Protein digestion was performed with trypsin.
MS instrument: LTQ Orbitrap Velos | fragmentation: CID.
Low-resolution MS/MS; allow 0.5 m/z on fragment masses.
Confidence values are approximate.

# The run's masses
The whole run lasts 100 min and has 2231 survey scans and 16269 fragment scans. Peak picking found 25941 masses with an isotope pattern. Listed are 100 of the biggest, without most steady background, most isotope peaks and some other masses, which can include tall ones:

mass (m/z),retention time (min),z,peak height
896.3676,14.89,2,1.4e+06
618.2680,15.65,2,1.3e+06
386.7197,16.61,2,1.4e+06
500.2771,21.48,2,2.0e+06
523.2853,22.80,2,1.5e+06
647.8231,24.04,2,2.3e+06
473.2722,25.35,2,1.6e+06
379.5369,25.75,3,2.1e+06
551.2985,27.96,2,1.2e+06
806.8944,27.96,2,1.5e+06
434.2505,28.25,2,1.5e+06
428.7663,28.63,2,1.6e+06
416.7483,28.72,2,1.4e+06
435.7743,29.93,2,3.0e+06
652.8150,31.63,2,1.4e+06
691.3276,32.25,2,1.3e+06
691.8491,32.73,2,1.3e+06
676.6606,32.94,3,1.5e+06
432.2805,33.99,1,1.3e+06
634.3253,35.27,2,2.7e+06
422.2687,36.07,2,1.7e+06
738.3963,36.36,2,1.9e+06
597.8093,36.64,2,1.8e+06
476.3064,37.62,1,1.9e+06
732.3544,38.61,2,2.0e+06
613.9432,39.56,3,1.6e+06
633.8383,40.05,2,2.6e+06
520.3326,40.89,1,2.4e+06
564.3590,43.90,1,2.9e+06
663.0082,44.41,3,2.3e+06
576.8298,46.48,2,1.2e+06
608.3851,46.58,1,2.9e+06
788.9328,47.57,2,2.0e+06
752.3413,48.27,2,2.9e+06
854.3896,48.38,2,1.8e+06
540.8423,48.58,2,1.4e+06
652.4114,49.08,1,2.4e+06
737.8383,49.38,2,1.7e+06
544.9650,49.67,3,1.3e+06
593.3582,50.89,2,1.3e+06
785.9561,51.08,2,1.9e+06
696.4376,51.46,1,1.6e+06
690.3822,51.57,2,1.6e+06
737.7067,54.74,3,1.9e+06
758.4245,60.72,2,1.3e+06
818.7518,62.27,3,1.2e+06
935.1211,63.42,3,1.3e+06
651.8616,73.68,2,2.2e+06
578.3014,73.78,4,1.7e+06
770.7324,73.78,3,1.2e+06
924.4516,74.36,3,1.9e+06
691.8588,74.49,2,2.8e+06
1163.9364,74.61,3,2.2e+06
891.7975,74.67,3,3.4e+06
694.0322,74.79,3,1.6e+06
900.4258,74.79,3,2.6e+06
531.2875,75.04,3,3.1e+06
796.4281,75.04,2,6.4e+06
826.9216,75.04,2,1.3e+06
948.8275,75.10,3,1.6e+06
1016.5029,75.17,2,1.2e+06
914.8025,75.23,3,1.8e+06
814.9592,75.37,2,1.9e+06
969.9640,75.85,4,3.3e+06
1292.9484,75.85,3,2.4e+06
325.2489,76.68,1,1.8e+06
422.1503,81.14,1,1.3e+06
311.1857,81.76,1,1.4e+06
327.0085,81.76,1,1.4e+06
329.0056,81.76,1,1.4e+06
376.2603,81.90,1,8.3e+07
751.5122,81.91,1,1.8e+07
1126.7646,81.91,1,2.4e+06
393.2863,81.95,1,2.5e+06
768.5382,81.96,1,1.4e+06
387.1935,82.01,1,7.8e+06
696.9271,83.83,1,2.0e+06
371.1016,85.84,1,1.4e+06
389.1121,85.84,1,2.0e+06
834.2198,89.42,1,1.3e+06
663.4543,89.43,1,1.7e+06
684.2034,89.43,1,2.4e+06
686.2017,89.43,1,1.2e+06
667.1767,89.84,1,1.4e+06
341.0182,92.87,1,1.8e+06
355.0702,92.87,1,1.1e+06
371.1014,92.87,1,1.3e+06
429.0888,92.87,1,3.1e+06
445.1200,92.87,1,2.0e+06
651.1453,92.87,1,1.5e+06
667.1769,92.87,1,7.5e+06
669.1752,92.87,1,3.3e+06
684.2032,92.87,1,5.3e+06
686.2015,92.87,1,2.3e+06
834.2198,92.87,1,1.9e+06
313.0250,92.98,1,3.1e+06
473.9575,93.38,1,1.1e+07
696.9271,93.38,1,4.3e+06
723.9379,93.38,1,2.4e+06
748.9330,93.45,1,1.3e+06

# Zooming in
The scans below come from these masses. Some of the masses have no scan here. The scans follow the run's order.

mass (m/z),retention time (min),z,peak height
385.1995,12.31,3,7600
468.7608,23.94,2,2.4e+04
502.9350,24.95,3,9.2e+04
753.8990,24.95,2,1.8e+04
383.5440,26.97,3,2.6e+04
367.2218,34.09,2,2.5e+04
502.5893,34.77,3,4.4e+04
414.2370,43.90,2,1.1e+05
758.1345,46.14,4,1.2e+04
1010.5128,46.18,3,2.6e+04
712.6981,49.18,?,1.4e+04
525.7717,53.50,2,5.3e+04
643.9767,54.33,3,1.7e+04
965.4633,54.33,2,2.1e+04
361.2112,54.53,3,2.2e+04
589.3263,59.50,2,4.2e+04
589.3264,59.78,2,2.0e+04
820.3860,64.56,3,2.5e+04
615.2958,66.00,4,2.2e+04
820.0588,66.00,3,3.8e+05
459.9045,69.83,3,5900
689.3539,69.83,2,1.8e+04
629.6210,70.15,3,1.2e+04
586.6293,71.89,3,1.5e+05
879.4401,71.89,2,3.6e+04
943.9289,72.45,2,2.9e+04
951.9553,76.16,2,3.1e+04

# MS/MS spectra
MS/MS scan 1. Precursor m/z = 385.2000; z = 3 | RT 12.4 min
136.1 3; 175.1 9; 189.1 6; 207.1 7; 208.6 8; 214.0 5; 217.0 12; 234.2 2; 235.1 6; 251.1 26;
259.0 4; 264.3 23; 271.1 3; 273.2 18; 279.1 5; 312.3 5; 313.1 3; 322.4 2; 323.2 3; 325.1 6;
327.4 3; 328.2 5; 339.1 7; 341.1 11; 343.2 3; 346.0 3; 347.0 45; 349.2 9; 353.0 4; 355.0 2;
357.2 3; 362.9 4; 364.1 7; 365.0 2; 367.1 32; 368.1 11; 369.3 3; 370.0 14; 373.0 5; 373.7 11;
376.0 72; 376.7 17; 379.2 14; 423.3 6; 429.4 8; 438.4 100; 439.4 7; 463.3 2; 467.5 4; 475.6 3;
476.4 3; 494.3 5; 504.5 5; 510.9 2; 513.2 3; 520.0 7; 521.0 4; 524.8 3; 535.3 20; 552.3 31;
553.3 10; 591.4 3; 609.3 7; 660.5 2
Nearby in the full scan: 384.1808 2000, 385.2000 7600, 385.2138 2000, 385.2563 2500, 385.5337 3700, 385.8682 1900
Identified fragments: {"y4 2+": 273.2, "y5 +D": 660.5, "y7 2+ +SK": 438.4, "y8 3+ +Y": 347.0, "b2 +DY": 279.1, "b4 +SK": 494.3, "b5 +D": 609.3, "b6 2+ +E": 370.0, "y4-H2O 2+": 264.3, "y7-H2O 2+": 429.4, "a2": 251.1, "prec-H2O 3+": 379.2, "imm(Y)": 136.1}
Interpretation: DYSKDEIRK
Confidence in the match: probable

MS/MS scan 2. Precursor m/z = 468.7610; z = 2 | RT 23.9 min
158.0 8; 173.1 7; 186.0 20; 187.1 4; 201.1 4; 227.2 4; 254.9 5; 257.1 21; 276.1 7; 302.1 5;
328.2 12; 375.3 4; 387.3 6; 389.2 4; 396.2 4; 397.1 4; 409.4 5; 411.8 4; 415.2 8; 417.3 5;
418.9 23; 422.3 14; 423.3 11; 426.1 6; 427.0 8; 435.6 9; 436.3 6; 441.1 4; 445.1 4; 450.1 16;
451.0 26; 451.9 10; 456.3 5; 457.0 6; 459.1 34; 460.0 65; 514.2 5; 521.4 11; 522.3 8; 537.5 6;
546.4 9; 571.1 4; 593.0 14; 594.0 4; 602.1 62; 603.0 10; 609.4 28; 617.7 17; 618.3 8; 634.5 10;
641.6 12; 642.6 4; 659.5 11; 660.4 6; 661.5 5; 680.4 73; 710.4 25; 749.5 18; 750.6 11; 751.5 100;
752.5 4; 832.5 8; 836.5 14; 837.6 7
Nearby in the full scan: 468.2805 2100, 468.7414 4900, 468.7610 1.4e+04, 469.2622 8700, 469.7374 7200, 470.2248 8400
Identified fragments: {"y3 +YLK": 423.3, "y4 +V": 522.3, "y5 +S": 609.4, "y6 +A": 680.4, "y7 +A": 751.5, "y8 2+ +A": 411.8, "b2 +NA": 186.0, "b3 +A": 257.1, "b4 +A": 328.2, "b5 +S": 415.2, "b6 +V": 514.2, "prec-H2O 2+": 460.0, "y7 isotope": 752.5}
Interpretation: NAAASVYLK
Confidence in the match: confident

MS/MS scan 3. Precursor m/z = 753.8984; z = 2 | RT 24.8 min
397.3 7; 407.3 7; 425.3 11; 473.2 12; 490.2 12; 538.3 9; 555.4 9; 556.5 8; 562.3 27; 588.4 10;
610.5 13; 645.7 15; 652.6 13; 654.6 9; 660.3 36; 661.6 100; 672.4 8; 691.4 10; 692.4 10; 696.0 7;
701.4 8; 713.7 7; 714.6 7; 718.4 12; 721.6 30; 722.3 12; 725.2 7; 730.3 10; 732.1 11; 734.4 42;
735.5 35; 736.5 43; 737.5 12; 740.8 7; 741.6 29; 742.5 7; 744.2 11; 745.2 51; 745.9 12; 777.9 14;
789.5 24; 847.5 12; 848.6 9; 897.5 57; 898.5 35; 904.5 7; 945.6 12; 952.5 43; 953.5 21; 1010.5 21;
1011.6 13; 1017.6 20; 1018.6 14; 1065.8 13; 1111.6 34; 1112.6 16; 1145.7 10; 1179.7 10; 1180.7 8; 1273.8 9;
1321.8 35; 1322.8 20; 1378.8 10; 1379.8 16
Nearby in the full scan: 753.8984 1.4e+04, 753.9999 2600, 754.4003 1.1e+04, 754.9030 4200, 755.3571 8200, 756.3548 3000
Identified fragments: {"y4": 490.2, "y6 +GI": 660.3, "y7 +E": 789.5, "y8 +Y": 952.5, "y9 +L": 1065.8, "y10 +N": 1179.7, "y11 2+ +Q": 654.6, "y12 +A": 1378.8, "b5": 555.4, "b6 +Y": 718.4, "b7 +E": 847.5, "b8 +G": 904.5, "b9 +I": 1017.6, "b10 +Q": 1145.7, "b11 +Q": 1273.8, "y4-NH3": 473.2, "b4-NH3": 425.3, "b5-NH3": 538.3, "b6-NH3": 701.4, "prec-H2O 2+": 745.2, "y8 isotope": 953.5, "b9 isotope": 1018.6, "y10 isotope": 1180.7}
Interpretation: KAQNLYEGIQQSK
Confidence in the match: confident

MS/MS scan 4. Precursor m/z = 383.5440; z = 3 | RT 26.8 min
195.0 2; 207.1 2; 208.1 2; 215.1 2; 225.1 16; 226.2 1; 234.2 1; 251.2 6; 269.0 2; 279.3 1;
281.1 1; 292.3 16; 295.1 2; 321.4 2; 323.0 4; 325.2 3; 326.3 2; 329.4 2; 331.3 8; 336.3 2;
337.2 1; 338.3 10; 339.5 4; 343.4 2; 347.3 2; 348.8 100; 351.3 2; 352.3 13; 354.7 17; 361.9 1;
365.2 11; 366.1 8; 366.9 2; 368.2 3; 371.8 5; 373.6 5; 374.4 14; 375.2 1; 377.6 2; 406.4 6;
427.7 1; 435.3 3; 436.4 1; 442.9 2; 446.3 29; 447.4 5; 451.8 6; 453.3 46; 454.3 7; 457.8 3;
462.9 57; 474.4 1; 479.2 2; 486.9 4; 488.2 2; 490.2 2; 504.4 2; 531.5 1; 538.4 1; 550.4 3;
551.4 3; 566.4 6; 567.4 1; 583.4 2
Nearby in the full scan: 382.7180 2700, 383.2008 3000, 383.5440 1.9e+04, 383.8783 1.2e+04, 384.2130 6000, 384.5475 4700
Identified fragments: {"y4": 446.3, "y5 +H": 583.4, "y5 2+": 292.3, "y6 2+ +I": 348.8, "y7 2+ +D": 406.4, "y8 2+ +I": 462.9, "y9 3+ +H": 354.7, "b2 +SH": 225.1, "b3 +I": 338.3, "b4 +D": 453.3, "b5 +I": 566.4, "b6 2+ +H": 352.3, "y4 isotope": 447.4, "b4 isotope": 454.3, "b5 isotope": 567.4}
Interpretation: SHIDIHGLTR
Confidence in the match: confident

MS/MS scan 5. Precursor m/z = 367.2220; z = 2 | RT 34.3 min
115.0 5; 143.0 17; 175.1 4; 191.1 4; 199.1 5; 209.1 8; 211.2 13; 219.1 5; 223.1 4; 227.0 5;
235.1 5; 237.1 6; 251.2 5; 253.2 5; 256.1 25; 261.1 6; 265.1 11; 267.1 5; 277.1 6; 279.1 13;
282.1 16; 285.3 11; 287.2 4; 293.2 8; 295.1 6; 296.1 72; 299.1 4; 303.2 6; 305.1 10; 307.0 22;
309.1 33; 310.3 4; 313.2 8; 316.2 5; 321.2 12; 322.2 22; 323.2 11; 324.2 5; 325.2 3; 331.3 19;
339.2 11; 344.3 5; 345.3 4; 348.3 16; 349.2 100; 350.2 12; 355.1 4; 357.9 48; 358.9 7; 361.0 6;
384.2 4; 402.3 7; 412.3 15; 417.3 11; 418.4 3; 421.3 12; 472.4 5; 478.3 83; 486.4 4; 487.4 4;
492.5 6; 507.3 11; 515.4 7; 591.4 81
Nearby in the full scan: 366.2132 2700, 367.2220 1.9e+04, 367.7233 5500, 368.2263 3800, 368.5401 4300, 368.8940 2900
Identified fragments: {"y1 +R": 175.1, "y2 +F": 322.2, "y3 +V": 421.3, "y4 +G": 478.3, "y5 +L": 591.4, "y5 2+": 296.1, "b2 +AA": 143.0, "b3 +L": 256.1, "b4 +G": 313.2, "b5 +V": 412.3, "a4": 285.3, "prec-H2O 2+": 357.9}
Interpretation: AALGVFR
Confidence in the match: confident

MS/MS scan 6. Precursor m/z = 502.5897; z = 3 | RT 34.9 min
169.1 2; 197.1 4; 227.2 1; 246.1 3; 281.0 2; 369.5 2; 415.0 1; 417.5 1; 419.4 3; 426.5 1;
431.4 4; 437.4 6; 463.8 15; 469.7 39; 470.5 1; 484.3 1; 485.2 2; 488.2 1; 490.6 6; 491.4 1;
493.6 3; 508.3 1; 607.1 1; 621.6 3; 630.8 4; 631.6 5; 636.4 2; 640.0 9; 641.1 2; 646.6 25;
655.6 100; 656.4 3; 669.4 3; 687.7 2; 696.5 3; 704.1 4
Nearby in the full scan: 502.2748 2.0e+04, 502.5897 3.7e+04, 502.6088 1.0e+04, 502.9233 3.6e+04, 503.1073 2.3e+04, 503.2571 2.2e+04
Identified fragments: {"y5": 669.4, "y11 2+": 655.6, "y12 2+ +P": 704.1, "y12 3+": 469.7, "b2 +VP": 197.1, "b8 2+": 419.4, "y11-H2O 2+": 646.6, "y12-H2O 3+": 463.8, "a2": 169.1}
Interpretation: VPPAYAHTPYFSR
Confidence in the match: unlikely

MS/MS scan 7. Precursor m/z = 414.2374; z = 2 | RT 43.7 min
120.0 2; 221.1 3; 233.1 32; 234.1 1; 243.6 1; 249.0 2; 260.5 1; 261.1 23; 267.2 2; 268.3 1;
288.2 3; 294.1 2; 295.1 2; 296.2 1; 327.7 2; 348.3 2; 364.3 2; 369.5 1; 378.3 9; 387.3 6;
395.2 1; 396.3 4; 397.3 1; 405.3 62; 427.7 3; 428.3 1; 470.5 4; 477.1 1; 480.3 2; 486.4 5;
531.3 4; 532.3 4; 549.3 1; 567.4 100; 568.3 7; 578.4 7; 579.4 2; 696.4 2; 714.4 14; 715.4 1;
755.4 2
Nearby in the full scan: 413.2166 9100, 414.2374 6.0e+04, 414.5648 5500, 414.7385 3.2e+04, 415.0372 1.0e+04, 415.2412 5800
Identified fragments: {"y4": 480.3, "y5 +S": 567.4, "y6 +F": 714.4, "b2 +LF": 261.1, "a2": 233.1, "prec-H2O 2+": 405.3, "imm(F)": 120.0, "y5 isotope": 568.3, "y6 isotope": 715.4}
Interpretation: LFSSVFK
Confidence in the match: likely

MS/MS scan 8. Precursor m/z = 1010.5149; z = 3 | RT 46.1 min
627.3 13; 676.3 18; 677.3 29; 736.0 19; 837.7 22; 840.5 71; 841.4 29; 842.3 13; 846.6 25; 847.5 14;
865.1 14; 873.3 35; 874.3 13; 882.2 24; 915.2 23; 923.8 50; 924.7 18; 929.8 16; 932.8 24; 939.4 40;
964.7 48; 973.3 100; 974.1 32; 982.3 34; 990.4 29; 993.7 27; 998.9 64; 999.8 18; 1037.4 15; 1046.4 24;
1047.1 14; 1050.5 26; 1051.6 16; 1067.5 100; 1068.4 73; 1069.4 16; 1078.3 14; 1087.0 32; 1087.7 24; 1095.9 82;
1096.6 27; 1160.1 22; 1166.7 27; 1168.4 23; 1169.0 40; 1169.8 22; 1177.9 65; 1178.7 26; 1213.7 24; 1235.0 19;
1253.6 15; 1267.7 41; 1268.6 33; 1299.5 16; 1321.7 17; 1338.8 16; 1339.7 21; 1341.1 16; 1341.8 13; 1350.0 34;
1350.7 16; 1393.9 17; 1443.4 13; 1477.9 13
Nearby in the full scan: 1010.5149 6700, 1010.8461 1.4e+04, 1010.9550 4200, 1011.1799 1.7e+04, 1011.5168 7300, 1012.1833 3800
Identified fragments: {"y6": 677.3, "y7 +Y": 840.5, "y8 +V": 939.4, "y9 +Q": 1067.5, "y10 +V": 1166.7, "y11 +T": 1267.7, "y12 +A": 1338.8, "y22 2+": 1177.9, "b6": 676.3, "b16 2+": 846.6, "b17 2+ +A": 882.2, "b18 2+ +T": 932.8, "b19 2+ +V": 982.3, "b20 2+ +Q": 1046.4, "b21 2+ +V": 1095.9, "b23 2+ +YD": 1235.0, "b24 2+ +E": 1299.5, "b25 2+ +T": 1350.0, "y9-NH3": 1050.5, "y12-NH3": 1321.7, "b19-H2O 2+ or y27 3+": 973.3, "y7 isotope": 841.4, "y9-NH3 isotope": 1051.6, "y9 isotope": 1068.4, "y11 isotope": 1268.6}
Interpretation: IIYNTAPNKLGYGANTATVQVYDETGQK
Confidence in the match: probable

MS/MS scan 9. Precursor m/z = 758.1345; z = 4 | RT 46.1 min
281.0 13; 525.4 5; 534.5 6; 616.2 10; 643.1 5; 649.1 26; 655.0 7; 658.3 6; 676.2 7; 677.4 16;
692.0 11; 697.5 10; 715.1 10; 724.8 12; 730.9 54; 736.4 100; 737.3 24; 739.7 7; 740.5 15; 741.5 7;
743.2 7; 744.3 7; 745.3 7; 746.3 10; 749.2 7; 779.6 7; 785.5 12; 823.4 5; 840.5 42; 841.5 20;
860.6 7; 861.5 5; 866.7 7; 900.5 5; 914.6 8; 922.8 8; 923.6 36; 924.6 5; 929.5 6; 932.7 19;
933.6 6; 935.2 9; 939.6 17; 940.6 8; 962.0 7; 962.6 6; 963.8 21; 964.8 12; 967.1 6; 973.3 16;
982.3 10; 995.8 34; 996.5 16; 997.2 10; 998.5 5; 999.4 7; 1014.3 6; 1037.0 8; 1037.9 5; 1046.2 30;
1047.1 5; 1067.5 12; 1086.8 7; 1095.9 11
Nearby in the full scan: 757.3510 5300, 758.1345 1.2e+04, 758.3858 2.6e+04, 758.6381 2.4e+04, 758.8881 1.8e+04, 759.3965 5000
The same neutral mass as scan 8, at another charge and at about the same time. Recurring here: scan 8's b18 2+, b19 2+, b20 2+, b21 2+, y6, y7, y8 and y9.
Identified fragments: {"y6": 677.4, "y7 +Y": 840.5, "y8 +V": 939.6, "y9 +Q": 1067.5, "y9 2+": 534.5, "y20 3+": 715.1, "y26 3+": 935.2, "b18 2+": 932.7, "b19 2+ +V": 982.3, "b20 2+ +Q": 1046.2, "b21 2+ +V": 1095.9, "y7-NH3": 823.4, "y8 isotope": 940.6}
Interpretation: IIYNTAPNKLGYGANTATVQVYDETGQK
Confidence in the match: probable

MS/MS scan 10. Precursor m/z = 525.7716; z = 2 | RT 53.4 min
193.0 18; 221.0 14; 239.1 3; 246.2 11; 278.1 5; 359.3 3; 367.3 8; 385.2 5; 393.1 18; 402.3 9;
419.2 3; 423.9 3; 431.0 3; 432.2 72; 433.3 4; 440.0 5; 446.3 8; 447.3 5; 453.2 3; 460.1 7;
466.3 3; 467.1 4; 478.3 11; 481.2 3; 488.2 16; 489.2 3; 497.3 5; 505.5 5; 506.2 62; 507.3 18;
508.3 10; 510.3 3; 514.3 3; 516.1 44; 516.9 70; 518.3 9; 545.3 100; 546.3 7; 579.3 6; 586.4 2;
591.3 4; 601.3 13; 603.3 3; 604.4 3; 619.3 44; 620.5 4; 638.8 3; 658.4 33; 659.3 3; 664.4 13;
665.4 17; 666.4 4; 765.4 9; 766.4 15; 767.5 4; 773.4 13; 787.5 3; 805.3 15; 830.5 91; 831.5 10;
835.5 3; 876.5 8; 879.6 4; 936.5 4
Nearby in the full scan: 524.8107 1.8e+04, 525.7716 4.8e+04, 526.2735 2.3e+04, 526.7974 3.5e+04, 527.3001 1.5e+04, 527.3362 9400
Identified fragments: {"y2 +AR": 246.2, "y3 +W": 432.2, "y4 +I": 545.3, "y5 +I": 658.4, "y6 +D": 773.4, "y7 +G": 830.5, "y8 2+ +Y": 497.3, "b2 +GY": 221.0, "b3 +G": 278.1, "b4 +D": 393.1, "b5 +I": 506.2, "b6 +I": 619.3, "b7 +W": 805.3, "b8 +A": 876.5, "b5-H2O": 488.2, "b6-H2O": 601.3, "b7-H2O": 787.5, "a2": 193.0, "a5": 478.3, "a6": 591.3, "prec-H2O 2+": 516.9, "y3 isotope": 433.3, "b5-H2O isotope": 489.2, "b5 isotope": 507.3, "y4 isotope": 546.3, "b6 isotope": 620.5, "y5 isotope": 659.3, "y7 isotope": 831.5}
Interpretation: GYGDIIWAR
Confidence in the match: confident

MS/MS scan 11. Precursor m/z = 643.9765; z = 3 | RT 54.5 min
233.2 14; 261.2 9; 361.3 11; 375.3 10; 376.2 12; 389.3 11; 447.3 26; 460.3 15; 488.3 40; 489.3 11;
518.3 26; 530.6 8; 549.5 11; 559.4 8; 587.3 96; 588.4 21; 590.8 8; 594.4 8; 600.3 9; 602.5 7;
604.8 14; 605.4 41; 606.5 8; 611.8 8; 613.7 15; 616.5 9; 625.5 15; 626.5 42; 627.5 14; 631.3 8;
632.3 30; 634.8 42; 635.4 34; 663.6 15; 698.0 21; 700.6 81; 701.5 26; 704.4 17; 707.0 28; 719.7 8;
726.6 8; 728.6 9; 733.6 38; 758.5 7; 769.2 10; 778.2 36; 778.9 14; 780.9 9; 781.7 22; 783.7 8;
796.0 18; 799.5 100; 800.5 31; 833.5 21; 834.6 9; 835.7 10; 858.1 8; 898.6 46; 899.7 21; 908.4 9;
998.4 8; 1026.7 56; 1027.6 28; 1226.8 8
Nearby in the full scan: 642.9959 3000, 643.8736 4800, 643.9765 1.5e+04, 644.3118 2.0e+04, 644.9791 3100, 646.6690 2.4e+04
Identified fragments: {"y3 +NDK": 376.2, "y4 +A": 447.3, "y5 +A": 518.3, "y6 +S": 605.4, "y7 +V": 704.4, "y8 +E": 833.5, "y12 2+": 602.5, "y14 2+ +TF": 726.6, "y15 2+ +N": 783.7, "y17 2+ +SY": 908.4, "b10": 998.4, "b11 2+ +V": 549.5, "b12 +E": 1226.8, "b12 2+": 613.7, "b13 2+ +V": 663.6, "b14 2+ +S": 707.0, "b16 2+ +AA": 778.2, "b14-H2O 2+": 698.0, "b15-H2O 2+": 733.6, "b16-H2O 2+": 769.2, "y6 isotope": 606.5, "y8 isotope": 834.6}
Interpretation: GGSYNTFGTLVEVSAANDK
Confidence in the match: confident

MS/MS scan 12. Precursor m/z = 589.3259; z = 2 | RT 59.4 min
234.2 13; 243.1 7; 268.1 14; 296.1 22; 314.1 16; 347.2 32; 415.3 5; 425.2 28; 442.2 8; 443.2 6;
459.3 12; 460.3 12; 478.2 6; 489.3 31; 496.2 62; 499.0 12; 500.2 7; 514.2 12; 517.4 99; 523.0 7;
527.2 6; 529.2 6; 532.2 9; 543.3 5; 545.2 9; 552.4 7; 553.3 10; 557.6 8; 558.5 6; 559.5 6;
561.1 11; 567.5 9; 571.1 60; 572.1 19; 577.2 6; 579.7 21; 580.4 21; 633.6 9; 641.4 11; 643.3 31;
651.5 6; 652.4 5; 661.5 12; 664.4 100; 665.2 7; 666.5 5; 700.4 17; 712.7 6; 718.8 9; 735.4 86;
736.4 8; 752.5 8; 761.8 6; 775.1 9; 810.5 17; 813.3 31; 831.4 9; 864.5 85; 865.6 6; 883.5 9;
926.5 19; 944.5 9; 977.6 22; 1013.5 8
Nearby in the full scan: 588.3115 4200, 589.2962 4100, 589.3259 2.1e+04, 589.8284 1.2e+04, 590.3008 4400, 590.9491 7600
Identified fragments: {"y2 +SK": 234.2, "y3 +L": 347.2, "y4 +L": 460.3, "y5 +G": 517.4, "y6 +F": 664.4, "y7 +A": 735.4, "y8 +E": 864.5, "y9 +I": 977.6, "y9 2+": 489.3, "b3 +EAI": 314.1, "b5 +EA": 514.2, "b8 +FGL": 831.4, "b9 +L": 944.5, "b4-H2O": 425.2, "b5-H2O": 496.2, "b6-H2O": 643.3, "b7-H2O": 700.4, "b9-H2O": 926.5, "b10-H2O": 1013.5, "a4": 415.3, "prec-H2O 2+": 580.4, "y7 isotope": 736.4, "y8 isotope": 865.6}
Interpretation: EAIEAFGLLSK
Confidence in the match: confident

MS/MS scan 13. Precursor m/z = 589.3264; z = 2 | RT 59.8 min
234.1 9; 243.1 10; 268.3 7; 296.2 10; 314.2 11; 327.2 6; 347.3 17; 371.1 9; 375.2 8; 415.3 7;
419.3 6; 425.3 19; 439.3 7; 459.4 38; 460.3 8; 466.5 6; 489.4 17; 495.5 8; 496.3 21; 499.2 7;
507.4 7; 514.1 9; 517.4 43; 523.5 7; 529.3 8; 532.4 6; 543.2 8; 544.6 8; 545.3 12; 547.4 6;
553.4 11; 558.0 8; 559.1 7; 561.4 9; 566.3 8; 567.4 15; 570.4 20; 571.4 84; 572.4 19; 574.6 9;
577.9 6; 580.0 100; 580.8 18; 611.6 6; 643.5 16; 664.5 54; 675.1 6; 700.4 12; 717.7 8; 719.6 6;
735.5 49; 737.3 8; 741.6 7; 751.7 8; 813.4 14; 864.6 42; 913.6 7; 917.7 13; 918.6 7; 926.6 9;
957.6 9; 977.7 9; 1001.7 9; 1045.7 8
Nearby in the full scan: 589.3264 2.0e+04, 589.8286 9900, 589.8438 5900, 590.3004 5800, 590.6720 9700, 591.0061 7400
Same precursor as scan 12 and at about the same time. Shared peaks include scan 12's y3, y4, y5, y6, y7, y8, y9 and y9 2+.
Identified fragments: {"y2 +SK": 234.1, "y3 +L": 347.3, "y4 +L": 460.3, "y5 +G": 517.4, "y6 +F": 664.5, "y7 +A": 735.5, "y8 +E": 864.6, "y9 +I": 977.7, "y9 2+": 489.4, "b3 +EAI": 314.2, "b3-H2O": 296.2, "b4-H2O": 425.3, "b5-H2O": 496.3, "b7-H2O": 700.4, "b8-H2O": 813.4, "b9-H2O": 926.6, "a4": 415.3, "prec-H2O 2+": 580.0}
Interpretation: EAIEAFGLLSK
Confidence in the match: confident

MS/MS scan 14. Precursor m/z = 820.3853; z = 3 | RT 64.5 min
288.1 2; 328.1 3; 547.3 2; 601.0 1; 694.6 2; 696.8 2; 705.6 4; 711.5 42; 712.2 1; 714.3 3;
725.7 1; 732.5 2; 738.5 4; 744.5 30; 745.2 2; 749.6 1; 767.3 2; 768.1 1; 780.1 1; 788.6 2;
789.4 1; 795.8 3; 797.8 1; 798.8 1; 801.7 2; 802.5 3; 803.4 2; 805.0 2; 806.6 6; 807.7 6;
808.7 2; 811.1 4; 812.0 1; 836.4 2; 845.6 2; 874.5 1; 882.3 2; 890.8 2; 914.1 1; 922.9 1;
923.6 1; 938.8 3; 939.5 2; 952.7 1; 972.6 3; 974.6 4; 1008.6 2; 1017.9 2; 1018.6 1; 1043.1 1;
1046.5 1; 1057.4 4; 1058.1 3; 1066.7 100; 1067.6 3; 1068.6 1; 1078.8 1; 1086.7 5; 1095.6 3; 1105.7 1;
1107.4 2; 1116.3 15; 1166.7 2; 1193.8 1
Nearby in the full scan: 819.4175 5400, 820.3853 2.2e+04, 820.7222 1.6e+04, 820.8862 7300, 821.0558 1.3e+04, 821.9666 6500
Identified fragments: {"y2 +IR": 288.1, "y16 2+": 938.8, "y17 2+ +A": 974.6, "y18 2+ +S": 1017.9, "y19 2+ +P": 1066.7, "y19 3+": 711.5, "y20 2+ +V": 1116.3, "y20 3+": 744.5, "b3 +VEV": 328.1}
Interpretation: VEVPSANIDFWN(+0.98)HISSDGSDIR
Confidence in the match: possible
Other candidates: VEVPSAN(+0.98)IDFWNHISSDGSDIR (unlikely)

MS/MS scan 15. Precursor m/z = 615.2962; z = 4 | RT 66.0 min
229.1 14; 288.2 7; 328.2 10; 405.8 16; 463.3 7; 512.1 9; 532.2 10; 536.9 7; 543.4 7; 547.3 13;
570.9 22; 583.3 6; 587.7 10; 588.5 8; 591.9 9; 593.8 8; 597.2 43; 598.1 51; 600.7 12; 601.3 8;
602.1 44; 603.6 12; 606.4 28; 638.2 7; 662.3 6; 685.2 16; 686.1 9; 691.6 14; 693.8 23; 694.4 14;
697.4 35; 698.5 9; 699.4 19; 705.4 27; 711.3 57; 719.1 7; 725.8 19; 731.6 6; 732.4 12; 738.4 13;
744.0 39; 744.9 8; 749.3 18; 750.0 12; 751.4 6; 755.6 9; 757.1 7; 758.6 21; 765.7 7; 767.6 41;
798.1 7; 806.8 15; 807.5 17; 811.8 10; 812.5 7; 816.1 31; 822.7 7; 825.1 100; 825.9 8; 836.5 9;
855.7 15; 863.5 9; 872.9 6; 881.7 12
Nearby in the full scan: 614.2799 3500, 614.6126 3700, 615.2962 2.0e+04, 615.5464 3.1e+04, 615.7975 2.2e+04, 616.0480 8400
Identified fragments: {"y2 +IR": 288.2, "y5 +GSD": 547.3, "y6 +D": 662.3, "y7 +S": 749.3, "y8 +S": 836.5, "y11 2+ +NHI": 600.7, "y12 2+ +W": 693.8, "y13 2+ +F": 767.6, "y14 2+ +D": 825.1, "y15 2+ +I": 881.7, "y19 3+": 711.3, "y20 3+ +V": 744.0, "b2 +VE": 229.1, "b3 +V": 328.2, "b6 +PSA": 583.3, "b7 +N": 697.4, "b13 2+": 755.6, "b14 2+ +I": 811.8, "b15 2+ +S": 855.7, "y13 3+ or b5": 512.1, "b7 isotope": 698.5}
Interpretation: VEVPSANIDFWNHISSDGSDIR
Confidence in the match: confident

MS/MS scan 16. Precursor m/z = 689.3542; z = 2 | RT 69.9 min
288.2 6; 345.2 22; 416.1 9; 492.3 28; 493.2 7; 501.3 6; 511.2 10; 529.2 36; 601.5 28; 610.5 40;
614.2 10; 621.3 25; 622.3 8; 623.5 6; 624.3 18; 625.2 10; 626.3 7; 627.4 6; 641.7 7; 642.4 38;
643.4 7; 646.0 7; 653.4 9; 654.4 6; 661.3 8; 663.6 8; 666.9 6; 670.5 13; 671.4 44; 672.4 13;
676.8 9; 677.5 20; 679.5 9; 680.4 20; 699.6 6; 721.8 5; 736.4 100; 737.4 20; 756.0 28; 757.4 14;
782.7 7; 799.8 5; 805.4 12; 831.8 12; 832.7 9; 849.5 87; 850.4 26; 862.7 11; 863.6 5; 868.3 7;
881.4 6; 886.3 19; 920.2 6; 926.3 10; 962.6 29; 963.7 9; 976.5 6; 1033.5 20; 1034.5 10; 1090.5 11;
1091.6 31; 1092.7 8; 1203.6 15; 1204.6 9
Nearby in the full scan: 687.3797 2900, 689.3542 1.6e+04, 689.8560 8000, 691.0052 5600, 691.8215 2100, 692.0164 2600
Identified fragments: {"y2 +LR": 288.2, "y3 +G": 345.2, "y4 +F": 492.3, "y5 +E": 621.3, "y6 +D": 736.4, "y7 +L": 849.5, "y8 +L": 962.6, "y9 +E": 1091.6, "y10 2+ +Q": 610.5, "y11 2+ +A": 646.0, "b4": 416.1, "b5 +L": 529.2, "b6 +L": 642.4, "b7 +D": 757.4, "b8 +E": 886.3, "b9 +F": 1033.5, "b10 +G": 1090.5, "b11 +L": 1203.6, "y10-H2O 2+": 601.5, "b5-H2O": 511.2, "b6-H2O": 624.3, "b8-H2O": 868.3, "a5": 501.3, "prec-H2O 2+": 680.4, "y4 isotope": 493.2, "y5 isotope": 622.3, "b6-H2O isotope": 625.2, "b6 isotope": 643.4, "y6 isotope": 737.4, "y7 isotope": 850.4, "y8 isotope": 963.7, "b9 isotope": 1034.5, "y9 isotope": 1092.7, "b11 isotope": 1204.6}
Interpretation: SAQELLDEFGLR
Confidence in the match: confident

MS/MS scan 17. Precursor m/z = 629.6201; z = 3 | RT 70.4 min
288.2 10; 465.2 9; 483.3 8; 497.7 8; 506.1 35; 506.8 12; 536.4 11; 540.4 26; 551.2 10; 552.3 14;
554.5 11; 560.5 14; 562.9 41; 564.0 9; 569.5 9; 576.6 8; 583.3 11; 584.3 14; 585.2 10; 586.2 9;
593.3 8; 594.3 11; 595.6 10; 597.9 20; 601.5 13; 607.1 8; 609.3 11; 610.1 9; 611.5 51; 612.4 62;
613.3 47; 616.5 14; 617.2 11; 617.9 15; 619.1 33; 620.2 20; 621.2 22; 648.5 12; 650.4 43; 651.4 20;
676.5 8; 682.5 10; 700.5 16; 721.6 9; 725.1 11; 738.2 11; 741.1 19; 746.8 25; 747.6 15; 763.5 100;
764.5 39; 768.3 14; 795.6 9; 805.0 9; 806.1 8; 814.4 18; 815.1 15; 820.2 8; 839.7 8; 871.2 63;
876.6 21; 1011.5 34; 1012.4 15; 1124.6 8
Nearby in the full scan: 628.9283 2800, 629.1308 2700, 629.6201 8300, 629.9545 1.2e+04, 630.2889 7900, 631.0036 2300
Identified fragments: {"y4": 536.4, "y5 +N": 650.4, "y6 +L": 763.5, "y7 +I": 876.6, "y9 2+ +NE": 560.5, "y14 2+": 805.0, "b4": 465.2, "b5 +S": 552.3, "b7 +SE": 768.3, "b9 +NE": 1011.5, "b9 2+": 506.1, "b10 +I": 1124.6, "b10 2+": 562.9, "b11 2+ +L": 619.1, "b12 2+ +N": 676.5, "b13 2+ +E": 741.1, "b14 2+ +F": 814.4, "b15 2+ +L": 871.2, "b6-H2O": 621.2, "y5 isotope": 651.4, "y6 isotope": 764.5, "b9 isotope": 1012.4}
Interpretation: M(+15.99)MDASSENEILNEFLK
Confidence in the match: possible
Other candidates: MM(+15.99)DASSENEILNEFLK (possible)

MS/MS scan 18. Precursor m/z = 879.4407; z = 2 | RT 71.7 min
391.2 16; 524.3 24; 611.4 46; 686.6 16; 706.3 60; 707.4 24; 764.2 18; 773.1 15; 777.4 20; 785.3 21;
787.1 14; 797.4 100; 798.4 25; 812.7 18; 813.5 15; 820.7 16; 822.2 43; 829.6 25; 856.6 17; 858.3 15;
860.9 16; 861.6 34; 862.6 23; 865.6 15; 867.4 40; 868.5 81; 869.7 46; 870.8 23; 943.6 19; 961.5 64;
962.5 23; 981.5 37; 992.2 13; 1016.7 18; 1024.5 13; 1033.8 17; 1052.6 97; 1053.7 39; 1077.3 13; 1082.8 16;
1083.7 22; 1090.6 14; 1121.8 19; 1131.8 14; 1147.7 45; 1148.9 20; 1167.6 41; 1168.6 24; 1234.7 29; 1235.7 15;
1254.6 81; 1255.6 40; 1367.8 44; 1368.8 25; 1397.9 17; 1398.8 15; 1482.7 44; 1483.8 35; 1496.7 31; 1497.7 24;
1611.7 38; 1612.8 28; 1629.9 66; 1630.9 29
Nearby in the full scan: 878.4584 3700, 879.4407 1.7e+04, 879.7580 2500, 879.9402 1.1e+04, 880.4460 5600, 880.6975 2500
Identified fragments: {"y4": 524.3, "y5 +S": 611.4, "y6 +W": 797.4, "y7 +A": 868.5, "y8 +L": 981.5, "y9 +A": 1052.6, "y10 +D": 1167.6, "y11 +S": 1254.6, "y12 +L": 1367.8, "y13 +D": 1482.7, "y14 +F": 1629.9, "b3 +KFD": 391.2, "b6 +LSD": 706.3, "b7 +A": 777.4, "b9 +LA": 961.5, "b10 +W": 1147.7, "b11 +S": 1234.7, "b12 +Y": 1397.9, "b13 +V": 1496.7, "b14 +D": 1611.7, "b9-H2O": 943.6, "b6 isotope": 707.4, "y6 isotope": 798.4, "y7 isotope": 869.7, "b9 isotope": 962.5, "y9 isotope": 1053.7, "y10 isotope": 1168.6, "b11 isotope": 1235.7, "y11 isotope": 1255.6, "y12 isotope": 1368.8, "b12 isotope": 1398.8, "y13 isotope": 1483.8, "b13 isotope": 1497.7, "b14 isotope": 1612.8, "y14 isotope": 1630.9}
Interpretation: KFDLSDALAWSYVDK
Confidence in the match: confident

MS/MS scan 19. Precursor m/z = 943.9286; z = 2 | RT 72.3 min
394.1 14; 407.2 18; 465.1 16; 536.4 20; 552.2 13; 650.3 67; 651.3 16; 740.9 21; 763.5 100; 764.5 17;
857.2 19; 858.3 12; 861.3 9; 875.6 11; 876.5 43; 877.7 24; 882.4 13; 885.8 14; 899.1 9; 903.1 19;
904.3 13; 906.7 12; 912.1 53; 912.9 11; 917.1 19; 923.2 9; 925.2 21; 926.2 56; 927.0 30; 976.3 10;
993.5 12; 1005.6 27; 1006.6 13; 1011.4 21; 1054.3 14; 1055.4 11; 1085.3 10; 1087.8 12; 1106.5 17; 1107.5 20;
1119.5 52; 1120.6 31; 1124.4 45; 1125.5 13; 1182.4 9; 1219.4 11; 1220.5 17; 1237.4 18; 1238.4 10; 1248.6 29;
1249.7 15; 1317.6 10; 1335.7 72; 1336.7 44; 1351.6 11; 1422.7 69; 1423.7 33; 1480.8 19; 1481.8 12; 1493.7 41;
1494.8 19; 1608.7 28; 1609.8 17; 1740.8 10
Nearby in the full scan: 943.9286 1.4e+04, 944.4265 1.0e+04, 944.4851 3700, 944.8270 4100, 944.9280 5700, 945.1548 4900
Identified fragments: {"y3 +FLK": 407.2, "y4 +E": 536.4, "y5 +N": 650.3, "y6 +L": 763.5, "y7 +I": 876.5, "y8 +E": 1005.6, "y9 +N": 1119.5, "y10 +E": 1248.6, "y11 +S": 1335.7, "y12 +S": 1422.7, "y13 +A": 1493.7, "y14 +D": 1608.7, "b3 +M(+15.99)MD": 394.1, "b4 +A": 465.1, "b5 +S": 552.2, "b8 +SEN": 882.4, "b9 +E": 1011.4, "b10 +I": 1124.4, "b11 +L": 1237.4, "b12 +N": 1351.6, "b15 +EFL": 1740.8, "y11-H2O": 1317.6, "b10-NH3": 1107.5, "b11-NH3": 1220.5, "y5 isotope": 651.3, "y6 isotope": 764.5, "y7 isotope": 877.7, "y8 isotope": 1006.6, "y9 isotope": 1120.6, "b10 isotope": 1125.5, "b11 isotope": 1238.4, "y10 isotope": 1249.7, "y11 isotope": 1336.7, "y12 isotope": 1423.7, "y13 isotope": 1494.8, "y14 isotope": 1609.8}
Interpretation: M(+15.99)MDASSENEILNEFLK
Confidence in the match: possible
Other candidates: MM(+15.99)DASSENEILNEFLK (possible)

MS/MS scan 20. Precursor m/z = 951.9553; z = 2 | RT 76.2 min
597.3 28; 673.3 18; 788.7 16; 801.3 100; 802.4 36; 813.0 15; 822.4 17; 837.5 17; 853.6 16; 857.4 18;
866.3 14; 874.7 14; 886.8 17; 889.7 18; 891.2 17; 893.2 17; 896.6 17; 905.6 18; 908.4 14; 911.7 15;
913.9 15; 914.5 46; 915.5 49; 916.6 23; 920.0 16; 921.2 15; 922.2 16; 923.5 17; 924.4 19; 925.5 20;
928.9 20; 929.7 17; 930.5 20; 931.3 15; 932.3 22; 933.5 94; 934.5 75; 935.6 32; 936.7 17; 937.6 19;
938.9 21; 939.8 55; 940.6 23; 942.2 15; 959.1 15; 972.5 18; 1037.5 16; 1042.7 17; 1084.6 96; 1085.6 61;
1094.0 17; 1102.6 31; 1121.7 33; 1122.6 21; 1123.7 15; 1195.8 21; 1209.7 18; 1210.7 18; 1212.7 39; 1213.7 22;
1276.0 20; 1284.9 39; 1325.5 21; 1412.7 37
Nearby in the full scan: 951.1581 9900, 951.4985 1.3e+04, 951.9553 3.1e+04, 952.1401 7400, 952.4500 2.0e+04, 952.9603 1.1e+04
Identified fragments: {"y5": 597.3, "y8 +LGF": 914.5, "y10 +GL": 1084.6, "y11 +Q": 1212.7, "y13 +SI": 1412.7, "y15 2+ +NF": 837.5, "b10": 1102.6, "b6-H2O": 673.3, "b9-NH3": 972.5, "y7 or b7-H2O": 801.3, "y10 isotope": 1085.6, "y11 isotope": 1213.7}
Interpretation: DNNFSIQGLLGFDMFGK
Confidence in the match: confident

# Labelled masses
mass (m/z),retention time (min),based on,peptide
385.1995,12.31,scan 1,DYSKDEIRK
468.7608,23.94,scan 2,NAAASVYLK
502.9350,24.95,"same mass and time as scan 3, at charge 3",KAQNLYEGIQQSK
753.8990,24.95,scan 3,KAQNLYEGIQQSK
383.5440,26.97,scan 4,SHIDIHGLTR
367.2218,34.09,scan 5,AALGVFR
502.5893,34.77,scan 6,VPPAYAHTPYFSR (only a guess)
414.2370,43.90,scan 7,LFSSVFK (uncertain)
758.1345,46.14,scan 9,IIYNTAPNKLGYGANTATVQVYDETGQK
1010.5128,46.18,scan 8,IIYNTAPNKLGYGANTATVQVYDETGQK
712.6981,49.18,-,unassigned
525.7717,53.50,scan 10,GYGDIIWAR
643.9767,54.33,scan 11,GGSYNTFGTLVEVSAANDK
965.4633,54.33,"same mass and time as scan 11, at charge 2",GGSYNTFGTLVEVSAANDK
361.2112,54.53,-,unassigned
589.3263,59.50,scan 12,EAIEAFGLLSK
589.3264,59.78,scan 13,EAIEAFGLLSK
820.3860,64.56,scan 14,VEVPSANIDFWN(+0.98)HISSDGSDIR (site uncertain)
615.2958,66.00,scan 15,VEVPSANIDFWNHISSDGSDIR
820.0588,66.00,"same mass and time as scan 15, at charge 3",VEVPSANIDFWNHISSDGSDIR
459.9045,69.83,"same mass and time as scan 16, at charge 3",SAQELLDEFGLR
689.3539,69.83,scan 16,SAQELLDEFGLR
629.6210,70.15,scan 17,M(+15.99)MDASSENEILNEFLK (site uncertain)
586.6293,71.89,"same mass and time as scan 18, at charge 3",KFDLSDALAWSYVDK
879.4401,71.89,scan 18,KFDLSDALAWSYVDK
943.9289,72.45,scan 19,M(+15.99)MDASSENEILNEFLK (site uncertain)
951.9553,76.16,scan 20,DNNFSIQGLLGFDMFGK